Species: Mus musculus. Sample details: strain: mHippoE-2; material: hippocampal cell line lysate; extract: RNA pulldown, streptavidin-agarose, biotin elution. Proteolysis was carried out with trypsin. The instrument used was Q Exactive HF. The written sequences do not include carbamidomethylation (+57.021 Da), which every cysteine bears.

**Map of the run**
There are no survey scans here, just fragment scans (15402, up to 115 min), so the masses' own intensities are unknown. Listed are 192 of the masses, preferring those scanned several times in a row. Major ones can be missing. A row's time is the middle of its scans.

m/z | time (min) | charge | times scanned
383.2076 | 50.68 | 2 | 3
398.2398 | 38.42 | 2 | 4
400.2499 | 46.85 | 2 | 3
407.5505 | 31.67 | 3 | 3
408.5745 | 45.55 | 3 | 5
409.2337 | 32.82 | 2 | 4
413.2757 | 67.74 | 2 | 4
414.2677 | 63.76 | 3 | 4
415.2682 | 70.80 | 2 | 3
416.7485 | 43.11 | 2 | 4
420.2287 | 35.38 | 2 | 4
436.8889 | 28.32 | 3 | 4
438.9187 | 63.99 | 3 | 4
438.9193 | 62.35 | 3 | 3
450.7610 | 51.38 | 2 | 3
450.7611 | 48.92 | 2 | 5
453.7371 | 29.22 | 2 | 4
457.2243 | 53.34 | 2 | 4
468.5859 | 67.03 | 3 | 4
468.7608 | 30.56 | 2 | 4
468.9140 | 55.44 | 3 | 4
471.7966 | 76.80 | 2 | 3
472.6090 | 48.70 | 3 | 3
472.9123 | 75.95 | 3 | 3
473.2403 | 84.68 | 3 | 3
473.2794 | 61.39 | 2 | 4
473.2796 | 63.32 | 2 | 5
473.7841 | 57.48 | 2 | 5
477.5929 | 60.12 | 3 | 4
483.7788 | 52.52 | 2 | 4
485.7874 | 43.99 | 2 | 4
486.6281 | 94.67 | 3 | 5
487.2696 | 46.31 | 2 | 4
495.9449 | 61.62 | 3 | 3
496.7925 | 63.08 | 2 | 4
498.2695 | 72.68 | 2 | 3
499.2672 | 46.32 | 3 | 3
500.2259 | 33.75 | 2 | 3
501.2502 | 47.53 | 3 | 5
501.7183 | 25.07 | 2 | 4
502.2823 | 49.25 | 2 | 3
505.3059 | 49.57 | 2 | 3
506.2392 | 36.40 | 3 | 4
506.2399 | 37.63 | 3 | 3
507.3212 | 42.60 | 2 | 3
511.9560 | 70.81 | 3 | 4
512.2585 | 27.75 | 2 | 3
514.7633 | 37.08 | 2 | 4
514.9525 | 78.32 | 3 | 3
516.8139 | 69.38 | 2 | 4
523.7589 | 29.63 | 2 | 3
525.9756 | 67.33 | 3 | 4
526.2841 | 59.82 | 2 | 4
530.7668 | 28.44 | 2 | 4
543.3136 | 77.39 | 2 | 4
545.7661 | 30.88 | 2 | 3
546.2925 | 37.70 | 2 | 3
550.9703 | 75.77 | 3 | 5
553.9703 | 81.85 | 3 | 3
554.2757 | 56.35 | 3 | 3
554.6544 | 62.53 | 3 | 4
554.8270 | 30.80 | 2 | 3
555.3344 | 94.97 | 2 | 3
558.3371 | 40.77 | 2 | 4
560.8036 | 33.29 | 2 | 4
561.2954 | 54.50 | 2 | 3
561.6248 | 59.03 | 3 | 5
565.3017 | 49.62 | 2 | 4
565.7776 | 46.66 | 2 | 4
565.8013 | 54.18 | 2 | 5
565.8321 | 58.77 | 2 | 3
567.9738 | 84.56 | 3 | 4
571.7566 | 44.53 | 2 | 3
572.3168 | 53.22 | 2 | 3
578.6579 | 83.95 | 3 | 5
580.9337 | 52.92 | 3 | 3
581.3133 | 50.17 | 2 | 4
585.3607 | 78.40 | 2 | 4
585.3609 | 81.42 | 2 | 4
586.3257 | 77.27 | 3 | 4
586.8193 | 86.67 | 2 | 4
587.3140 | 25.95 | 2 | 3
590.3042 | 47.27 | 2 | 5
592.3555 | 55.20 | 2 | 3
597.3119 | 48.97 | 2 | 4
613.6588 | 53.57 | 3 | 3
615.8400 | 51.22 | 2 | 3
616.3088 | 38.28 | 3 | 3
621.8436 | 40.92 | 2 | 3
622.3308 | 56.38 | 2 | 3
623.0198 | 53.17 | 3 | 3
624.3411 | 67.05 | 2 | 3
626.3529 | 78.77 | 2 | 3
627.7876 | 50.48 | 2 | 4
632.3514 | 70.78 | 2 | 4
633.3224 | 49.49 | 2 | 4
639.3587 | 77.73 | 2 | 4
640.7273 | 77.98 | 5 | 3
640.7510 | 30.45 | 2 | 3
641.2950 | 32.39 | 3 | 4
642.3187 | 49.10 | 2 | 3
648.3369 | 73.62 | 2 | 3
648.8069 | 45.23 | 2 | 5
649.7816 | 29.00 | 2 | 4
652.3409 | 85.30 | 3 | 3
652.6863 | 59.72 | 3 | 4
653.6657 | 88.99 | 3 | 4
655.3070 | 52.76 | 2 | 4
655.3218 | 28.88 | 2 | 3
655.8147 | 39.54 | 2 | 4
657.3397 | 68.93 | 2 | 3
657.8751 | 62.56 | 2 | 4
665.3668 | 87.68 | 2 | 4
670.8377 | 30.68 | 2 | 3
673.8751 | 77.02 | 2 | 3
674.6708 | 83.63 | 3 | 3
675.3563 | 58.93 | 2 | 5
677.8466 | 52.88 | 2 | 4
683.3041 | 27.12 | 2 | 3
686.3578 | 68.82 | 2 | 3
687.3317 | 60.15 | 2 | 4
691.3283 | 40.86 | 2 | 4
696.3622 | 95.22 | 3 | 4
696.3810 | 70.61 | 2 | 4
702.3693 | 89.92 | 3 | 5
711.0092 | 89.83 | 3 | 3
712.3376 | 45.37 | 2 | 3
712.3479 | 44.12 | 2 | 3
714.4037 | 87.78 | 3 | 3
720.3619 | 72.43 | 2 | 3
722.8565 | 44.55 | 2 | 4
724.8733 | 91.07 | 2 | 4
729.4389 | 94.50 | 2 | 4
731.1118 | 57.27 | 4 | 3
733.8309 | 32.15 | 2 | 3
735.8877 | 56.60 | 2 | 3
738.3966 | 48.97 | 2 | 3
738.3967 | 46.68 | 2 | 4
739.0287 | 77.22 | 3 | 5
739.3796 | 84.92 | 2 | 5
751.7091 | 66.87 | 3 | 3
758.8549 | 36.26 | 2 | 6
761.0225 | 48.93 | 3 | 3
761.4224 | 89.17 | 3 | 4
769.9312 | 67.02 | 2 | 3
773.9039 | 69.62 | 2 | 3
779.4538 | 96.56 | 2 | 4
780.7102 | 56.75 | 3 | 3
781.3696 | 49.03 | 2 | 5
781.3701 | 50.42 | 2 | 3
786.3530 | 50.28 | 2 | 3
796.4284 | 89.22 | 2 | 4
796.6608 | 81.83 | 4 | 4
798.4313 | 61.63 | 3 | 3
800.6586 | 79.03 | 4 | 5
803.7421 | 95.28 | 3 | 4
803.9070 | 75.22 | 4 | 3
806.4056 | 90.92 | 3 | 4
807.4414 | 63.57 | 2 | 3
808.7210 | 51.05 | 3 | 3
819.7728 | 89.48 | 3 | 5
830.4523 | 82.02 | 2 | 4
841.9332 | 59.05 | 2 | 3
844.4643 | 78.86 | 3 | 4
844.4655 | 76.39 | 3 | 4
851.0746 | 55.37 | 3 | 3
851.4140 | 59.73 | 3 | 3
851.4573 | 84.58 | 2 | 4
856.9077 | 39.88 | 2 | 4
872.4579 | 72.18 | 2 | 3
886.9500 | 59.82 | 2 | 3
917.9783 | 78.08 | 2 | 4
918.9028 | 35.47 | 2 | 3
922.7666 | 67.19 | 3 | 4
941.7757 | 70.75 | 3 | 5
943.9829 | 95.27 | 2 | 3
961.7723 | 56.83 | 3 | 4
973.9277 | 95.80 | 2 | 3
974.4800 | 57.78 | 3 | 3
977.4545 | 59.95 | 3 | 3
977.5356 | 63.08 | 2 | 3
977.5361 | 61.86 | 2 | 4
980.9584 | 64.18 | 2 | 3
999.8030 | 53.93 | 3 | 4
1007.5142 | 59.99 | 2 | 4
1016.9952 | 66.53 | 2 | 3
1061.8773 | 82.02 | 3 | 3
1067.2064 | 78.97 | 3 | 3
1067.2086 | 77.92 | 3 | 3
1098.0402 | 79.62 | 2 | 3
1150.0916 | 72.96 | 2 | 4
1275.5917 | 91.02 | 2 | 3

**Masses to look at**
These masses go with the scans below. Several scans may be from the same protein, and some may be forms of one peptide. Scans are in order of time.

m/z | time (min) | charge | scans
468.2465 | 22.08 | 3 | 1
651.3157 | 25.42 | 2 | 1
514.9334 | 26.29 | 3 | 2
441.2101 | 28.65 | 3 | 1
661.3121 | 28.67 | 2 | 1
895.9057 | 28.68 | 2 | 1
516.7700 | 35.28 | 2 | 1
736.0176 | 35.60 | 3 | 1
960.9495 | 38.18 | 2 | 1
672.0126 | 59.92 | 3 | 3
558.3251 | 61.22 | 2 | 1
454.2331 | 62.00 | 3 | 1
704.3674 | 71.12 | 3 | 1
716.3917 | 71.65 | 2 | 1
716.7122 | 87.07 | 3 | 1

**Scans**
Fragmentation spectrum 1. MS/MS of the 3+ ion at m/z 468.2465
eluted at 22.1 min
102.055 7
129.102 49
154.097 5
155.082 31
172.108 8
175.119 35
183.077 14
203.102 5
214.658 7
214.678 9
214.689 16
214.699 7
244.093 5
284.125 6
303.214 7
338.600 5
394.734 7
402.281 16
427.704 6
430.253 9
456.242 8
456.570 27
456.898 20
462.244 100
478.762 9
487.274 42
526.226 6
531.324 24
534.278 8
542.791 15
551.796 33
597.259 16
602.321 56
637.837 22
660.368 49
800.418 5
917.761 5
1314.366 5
Putative peptide: QATENAKEEVKR (99%)
Fragment assignments: parent-H2O+++ (462.244), y10++ (602.321), y5 (660.368), y8++ (487.274), y1 (175.119), y9++ (551.796), y4 (531.324), y11++ (637.837), y3 (402.281), b6-H2O (597.259), y9-H2O++ (542.791), b2-NH3 (183.077), y7++ (430.253), y8-NH3++ (478.762), a2 (172.108), E immonium (102.055), y6++ (394.734), y2 (303.214), b3-NH3 (284.125), b5-H2O (526.226), b8-H2O++ (427.704), int EN (244.093)

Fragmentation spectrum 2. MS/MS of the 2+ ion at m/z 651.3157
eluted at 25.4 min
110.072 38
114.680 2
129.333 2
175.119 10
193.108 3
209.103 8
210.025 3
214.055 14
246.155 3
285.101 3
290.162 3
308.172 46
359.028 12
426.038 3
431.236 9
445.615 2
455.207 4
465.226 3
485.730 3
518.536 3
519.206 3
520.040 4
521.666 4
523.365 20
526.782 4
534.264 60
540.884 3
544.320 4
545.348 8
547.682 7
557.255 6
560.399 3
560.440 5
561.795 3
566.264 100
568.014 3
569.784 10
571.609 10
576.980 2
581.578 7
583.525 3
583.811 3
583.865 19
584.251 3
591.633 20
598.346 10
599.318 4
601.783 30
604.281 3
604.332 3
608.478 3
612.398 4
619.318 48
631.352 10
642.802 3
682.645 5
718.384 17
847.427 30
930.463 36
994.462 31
Putative peptide: VAHM(+15.99)ESSLGQAR (99%)
Fragment assignments: y10++ (566.264), y10-CH4SO++ (534.264), parent-CH4SO++ (619.318), b3 (308.172), H immonium (110.072), y9-CH4SO (930.463), y9 (994.462), y8 (847.427), y11++ (601.783), y7 (718.384), y6 (631.352), y11-CH4SO++ (569.784), y1 (175.119), y4 (431.236), int AH (209.103), y10-H2O++ (557.255), b4 (455.207), y5 (544.320), int HM(+15.99) (285.101), parent-NH3++ (642.802), b5 (584.251), y2 (246.155), b3-H2O (290.162)

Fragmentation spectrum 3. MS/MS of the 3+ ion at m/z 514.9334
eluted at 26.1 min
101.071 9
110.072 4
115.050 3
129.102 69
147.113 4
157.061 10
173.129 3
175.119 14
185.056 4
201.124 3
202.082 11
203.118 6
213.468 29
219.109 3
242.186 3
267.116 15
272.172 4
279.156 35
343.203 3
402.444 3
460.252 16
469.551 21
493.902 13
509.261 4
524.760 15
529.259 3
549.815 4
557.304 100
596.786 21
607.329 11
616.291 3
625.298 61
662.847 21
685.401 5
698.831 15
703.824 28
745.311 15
Putative peptide: unknown

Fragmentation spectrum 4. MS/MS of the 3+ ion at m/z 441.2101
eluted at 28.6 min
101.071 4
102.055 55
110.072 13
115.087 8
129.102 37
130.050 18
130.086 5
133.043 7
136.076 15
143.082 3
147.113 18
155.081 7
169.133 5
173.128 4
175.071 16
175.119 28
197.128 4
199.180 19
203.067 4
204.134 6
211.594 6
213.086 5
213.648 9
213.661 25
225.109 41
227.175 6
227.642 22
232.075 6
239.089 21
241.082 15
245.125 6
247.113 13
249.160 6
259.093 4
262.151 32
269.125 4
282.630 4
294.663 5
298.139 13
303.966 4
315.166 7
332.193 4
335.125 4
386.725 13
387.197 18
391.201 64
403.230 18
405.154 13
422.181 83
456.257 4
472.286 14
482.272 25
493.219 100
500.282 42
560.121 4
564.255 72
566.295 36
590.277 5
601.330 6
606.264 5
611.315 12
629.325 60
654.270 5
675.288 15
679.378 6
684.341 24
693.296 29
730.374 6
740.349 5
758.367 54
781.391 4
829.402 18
Putative peptide: ERTIEEAACSR (99%)
Fragment assignments: y4 (493.219), y3 (422.181), y5 (564.255), b5 (629.325), a1 (102.055), b6 (758.367), b4 (500.282), y2 (262.151), y6 (693.296), y1 (175.119), b4-H2O (482.272), b7 (829.402), b3 (387.197), y6-H2O (675.288), int EE-H2O (241.082), a4 (472.286), y4++ (247.113), y3-NH3 (405.154), b5-H2O (611.315), int AA-CO (115.087), C(cam) immonium (133.043), b5++ (315.166), int AC (232.075), y2-NH3 (245.125), y3++ (211.594), a6 (730.374), a5 (601.330), b6-H2O (740.349), int EE (259.093), y5++ (282.630), b2-NH3 (269.125), int AA (143.082)

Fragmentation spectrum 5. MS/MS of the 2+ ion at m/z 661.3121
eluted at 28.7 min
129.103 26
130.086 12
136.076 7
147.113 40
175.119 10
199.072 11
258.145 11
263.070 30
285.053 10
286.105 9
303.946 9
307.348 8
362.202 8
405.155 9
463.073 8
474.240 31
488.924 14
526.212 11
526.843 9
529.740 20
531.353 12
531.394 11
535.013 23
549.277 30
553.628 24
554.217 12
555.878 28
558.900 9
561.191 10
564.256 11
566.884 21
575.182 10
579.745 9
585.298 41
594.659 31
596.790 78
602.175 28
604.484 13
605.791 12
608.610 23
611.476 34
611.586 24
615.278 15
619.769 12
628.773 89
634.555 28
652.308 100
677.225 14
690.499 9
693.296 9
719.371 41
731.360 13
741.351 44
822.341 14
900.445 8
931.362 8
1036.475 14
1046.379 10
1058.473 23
The same neutral mass as scan 4, at another charge and at about the same time. Shared peaks include scan 4's y1, y5 and y6.
Putative peptide: ERTIEEAACSR (99%)
Fragment assignments: parent-H2O++ (652.308), y10++ (596.790), y9 (1036.475), y7 (822.341), y5 (564.256), y1 (175.119), y6 (693.296), y3-NH3 (405.155), b8 (900.445)

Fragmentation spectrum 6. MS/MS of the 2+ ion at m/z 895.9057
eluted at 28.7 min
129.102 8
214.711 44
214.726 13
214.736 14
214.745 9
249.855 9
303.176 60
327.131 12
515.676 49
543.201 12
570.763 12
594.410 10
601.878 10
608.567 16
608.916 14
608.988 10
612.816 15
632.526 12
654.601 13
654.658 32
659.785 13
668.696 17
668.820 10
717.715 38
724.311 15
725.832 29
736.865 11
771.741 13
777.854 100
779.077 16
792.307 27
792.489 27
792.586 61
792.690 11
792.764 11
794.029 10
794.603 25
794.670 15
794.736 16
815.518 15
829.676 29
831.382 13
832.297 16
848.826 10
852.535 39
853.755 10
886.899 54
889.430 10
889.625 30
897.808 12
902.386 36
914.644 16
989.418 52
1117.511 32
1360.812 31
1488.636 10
Putative peptide: ESQESLKSPEEEDQR (90%)
Fragment assignments: y2 (303.176), parent-H2O++ (886.899), y8 (989.418), y7 (902.386), y9 (1117.511), y14++ (831.382), b3-H2O (327.131), b5-H2O (543.201), b13 (1488.636), b8 (889.430)

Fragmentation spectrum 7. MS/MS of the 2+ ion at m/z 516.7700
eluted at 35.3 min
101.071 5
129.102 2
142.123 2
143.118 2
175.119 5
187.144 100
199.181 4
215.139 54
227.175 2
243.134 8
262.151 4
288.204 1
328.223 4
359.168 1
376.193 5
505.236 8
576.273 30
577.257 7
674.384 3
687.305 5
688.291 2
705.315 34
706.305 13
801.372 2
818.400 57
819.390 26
Putative peptide: TLLEAENSR (99%)
Fragment assignments: a2 (187.144), y7 (818.400), b2 (215.139), y6 (705.315), y5 (576.273), int LE (243.134), y4 (505.236), y1 (175.119), y6-H2O (687.305), y3 (376.193), b3 (328.223), int LL-CO (199.181), y2 (262.151), y6-NH3 (688.291), int LL (227.175), y7-NH3 (801.372), y3-NH3 (359.168)

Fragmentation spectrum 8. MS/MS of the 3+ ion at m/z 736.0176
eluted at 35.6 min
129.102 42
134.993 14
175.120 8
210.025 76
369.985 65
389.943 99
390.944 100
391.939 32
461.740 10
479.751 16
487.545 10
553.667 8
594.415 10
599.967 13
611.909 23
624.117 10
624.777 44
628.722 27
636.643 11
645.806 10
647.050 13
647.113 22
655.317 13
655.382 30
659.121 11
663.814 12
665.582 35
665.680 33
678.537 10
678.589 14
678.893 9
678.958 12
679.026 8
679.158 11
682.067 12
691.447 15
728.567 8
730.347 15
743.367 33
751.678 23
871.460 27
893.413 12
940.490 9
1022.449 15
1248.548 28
Putative peptide: ERQESLKSPEEEDQQAFR (90%)
Fragment assignments: y10++ (624.777), b6 (743.367), y10 (1248.548), b7 (871.460), b8++ (479.751), y8 (1022.449), parent-NH3+++ (730.347), y7 (893.413), b8-H2O (940.490), y1 (175.120)

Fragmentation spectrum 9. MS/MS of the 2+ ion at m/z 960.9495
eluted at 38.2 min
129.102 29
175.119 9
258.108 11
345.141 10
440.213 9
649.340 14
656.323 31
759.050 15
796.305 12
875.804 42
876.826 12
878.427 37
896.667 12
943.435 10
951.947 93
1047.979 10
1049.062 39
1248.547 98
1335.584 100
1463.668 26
Putative peptide: QESLKSPEEEDQQAFR (90%)
Fragment assignments: y11 (1335.584), y10 (1248.547), parent-H2O++ (951.947), b6-NH3 (656.323), y12 (1463.668), y5 (649.340), b2 (258.108), b3 (345.141), b4-H2O (440.213), y1 (175.119)

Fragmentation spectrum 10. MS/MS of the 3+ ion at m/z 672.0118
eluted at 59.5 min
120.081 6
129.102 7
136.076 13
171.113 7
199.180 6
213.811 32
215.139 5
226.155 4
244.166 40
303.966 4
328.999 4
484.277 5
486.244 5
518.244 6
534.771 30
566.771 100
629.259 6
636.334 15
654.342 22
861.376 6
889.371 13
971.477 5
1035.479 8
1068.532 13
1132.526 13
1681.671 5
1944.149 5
Putative peptide: TPTLASTPIPPM(+15.99)SEAPYPK (60%)
Fragment assignments: y10++ (566.771), y2 (244.166), y10-CH4SO++ (534.771), b7-H2O (654.342), Y immonium (136.076), y10-CH4SO (1068.532), y10 (1132.526), y9 (1035.479), y1-H2O (129.102), a2 (171.113), y9++ (518.244), int PPM(+15.99)SEA (629.259), y9-CH4SO (971.477), int TL (215.139), b5 (484.277), y9-CH4SO++ (486.244), y2-H2O (226.155)

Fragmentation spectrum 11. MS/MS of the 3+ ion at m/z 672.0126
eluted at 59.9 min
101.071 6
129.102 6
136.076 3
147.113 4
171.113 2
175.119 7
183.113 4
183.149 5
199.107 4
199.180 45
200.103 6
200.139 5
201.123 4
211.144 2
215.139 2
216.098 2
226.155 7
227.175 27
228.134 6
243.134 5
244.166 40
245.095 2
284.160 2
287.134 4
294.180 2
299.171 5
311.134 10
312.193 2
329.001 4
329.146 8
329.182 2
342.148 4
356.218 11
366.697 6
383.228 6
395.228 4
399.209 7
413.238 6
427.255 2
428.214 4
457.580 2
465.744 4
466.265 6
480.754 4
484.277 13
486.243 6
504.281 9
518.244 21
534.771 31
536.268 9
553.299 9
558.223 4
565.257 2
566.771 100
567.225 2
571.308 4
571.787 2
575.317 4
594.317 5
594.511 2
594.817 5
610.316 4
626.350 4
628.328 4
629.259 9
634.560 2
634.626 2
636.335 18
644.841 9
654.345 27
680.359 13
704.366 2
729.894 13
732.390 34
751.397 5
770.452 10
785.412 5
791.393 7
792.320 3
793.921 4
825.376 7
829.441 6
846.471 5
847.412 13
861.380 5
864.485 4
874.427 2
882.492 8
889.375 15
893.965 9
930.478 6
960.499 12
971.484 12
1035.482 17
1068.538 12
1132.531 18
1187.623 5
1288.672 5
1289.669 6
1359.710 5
Putative peptide: TPTLASTPIPPM(+15.99)SEAPYPK (98%)
Fragment assignments: y10++ (566.771), y2 (244.166), y10-CH4SO++ (534.771), b7-H2O (654.345), y9++ (518.244), y10 (1132.531), y9 (1035.482), b5 (484.277), y10-CH4SO (1068.538), y9-CH4SO (971.484), y4 (504.281), int PPM(+15.99)SEA (629.259), b6-H2O (553.299), b9 (882.492), y7 (791.393), y2-H2O (226.155), y1-H2O (129.102), b4 (413.238), int PTLA (383.228), b5-H2O (466.265), y9-CH4SO++ (486.243), b8-H2O (751.397), y1 (147.113), b6 (571.308), int PPM(+15.99)SE (558.223), int PPM(+15.99) (342.148), y5 (575.317), b4-H2O (395.228), b9-H2O (864.485), b2 (199.107), Y immonium (136.076), a2 (171.113), y6 (704.366), y8-CH4SO (874.427), int PTL-H2O (294.180), int PTL (312.193)
Likely co-fragmented peptide: LLEAQVATGGIIDPVHSHR (3+, m/z 671.70): y1 (175.119), b2 (227.175), b3 (356.218), y3 (399.209), b4 (427.255), y4 (536.268), y6 (732.390), y7 (847.412), y8 (960.499), y11 (1187.623), y12 (1288.672), y13 (1359.710)

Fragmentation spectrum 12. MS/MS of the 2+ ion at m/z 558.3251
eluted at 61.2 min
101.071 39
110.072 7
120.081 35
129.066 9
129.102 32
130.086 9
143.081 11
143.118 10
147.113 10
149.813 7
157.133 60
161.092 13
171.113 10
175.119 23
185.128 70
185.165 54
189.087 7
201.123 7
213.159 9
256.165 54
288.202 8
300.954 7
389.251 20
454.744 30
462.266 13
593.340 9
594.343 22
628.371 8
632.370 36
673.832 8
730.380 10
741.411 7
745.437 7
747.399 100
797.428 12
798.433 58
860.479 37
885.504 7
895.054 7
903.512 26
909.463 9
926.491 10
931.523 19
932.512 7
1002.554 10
Putative peptide: LAALN(+0.98)GLSLSR (99%)
Fragment assignments: y7 (747.399), b2 (185.128), a2 (157.133), b3 (256.165), y8 (860.479), y6 (632.370), y1 (175.119), y9 (931.523), y4 (462.266), int AA (143.081), int GL (171.113), y10 (1002.554), int GL-CO (143.118), y7-NH3 (730.380), b8 (741.411), int LS (201.123)

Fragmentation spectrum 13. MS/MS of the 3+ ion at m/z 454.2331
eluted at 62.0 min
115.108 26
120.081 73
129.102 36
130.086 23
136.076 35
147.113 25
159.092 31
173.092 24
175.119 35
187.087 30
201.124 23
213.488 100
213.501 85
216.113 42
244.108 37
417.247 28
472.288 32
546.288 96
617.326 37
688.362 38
Putative peptide: GWLSTQAAELER (99%)
Fragment assignments: y4 (546.288), a2 (216.113), y6 (688.362), y5 (617.326), b2 (244.108), y1 (175.119), W immonium (159.092), y3 (417.247), int LS (201.124)

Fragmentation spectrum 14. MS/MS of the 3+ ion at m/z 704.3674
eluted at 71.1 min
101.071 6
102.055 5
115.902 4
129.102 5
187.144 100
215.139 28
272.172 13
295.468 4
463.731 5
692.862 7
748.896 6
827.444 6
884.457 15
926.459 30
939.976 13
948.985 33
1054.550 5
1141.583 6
Putative peptide: TLEN(+0.98)GVLELSKPLGEEEPR (40%)
Fragment assignments: a2 (187.144), y17++ (948.985), y8 (926.459), b2 (215.139), y16++ (884.457), y17-H2O++ (939.976), y2 (272.172), y10 (1141.583), y13++ (748.896), E immonium (102.055), y8++ (463.731), y9 (1054.550)

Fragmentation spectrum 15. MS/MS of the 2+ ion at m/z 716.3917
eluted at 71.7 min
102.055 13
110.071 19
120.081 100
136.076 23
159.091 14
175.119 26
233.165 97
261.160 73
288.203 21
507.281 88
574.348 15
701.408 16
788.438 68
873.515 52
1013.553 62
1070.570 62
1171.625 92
Putative peptide: FLTGPQSQWVLR (99%)
Fragment assignments: F immonium (120.081), a2 (233.165), y10 (1171.625), y8++ (507.281), b2 (261.160), y6 (788.438), y9 (1070.570), y8 (1013.553), y1 (175.119), y2 (288.203), y5 (701.408), W immonium (159.091)

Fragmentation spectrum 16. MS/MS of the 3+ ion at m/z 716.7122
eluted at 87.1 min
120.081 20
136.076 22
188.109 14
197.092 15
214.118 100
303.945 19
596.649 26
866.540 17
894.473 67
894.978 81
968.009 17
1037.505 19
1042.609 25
Putative peptide: VNFMIIGGGM(+15.99)AYTFLKELK (40%); else VNFM(+15.99)IIGGGMAYTFLKELK (20%)
The doubt is over which residue is modified.
Fragment assignments for the leading candidate: b2 (214.118), y16++ iso1 (894.978), y16++ (894.473), y16+++ (596.649), Y immonium (136.076), F immonium (120.081), y17++ (968.009), b2-NH3 (197.092)

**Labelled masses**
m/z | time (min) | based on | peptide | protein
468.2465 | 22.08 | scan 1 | QATENAKEEVKR | Eef1g
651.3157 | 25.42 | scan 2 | VAHM(+15.99)ESSLGQAR | Nes
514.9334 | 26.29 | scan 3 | unlabelled | -
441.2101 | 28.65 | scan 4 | ERTIEEAACSR | Nes
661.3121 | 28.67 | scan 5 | ERTIEEAACSR | Nes
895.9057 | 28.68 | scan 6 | ESQESLKSPEEEDQR | Nes
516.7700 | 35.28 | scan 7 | TLLEAENSR | Nes
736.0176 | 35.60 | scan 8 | ERQESLKSPEEEDQQAFR | Nes
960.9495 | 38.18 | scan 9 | QESLKSPEEEDQQAFR | Nes
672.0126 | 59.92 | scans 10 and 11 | TPTLASTPIPPM(+15.99)SEAPYPK | Nes
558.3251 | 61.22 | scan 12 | LAALN(+0.98)GLSLSR | Ptpn21
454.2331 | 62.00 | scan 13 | GWLSTQAAELER | Nes
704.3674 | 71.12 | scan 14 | TLEN(+0.98)GVLELSKPLGEEEPR (only a guess) | Nes, if the peptide is right
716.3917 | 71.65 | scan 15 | FLTGPQSQWVLR | Obsl1
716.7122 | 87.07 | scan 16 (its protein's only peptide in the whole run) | VNFMIIGGGM(+15.99)AYTFLKELK (only a guess) | Pgk2, if the peptide is right (rests on one peptide)

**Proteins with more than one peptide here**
- Scans 2, 4, 5, 6, 7, 8, 9, 11 and 13: 8 peptides of Nestin (Nes, Q6P5H2). These scans cover residues 103-113, 124-135, 198-209, 305-313, 383-401, 724-741 and 812-826 of its 1864 residues. Scans 10 and 14 may belong here too.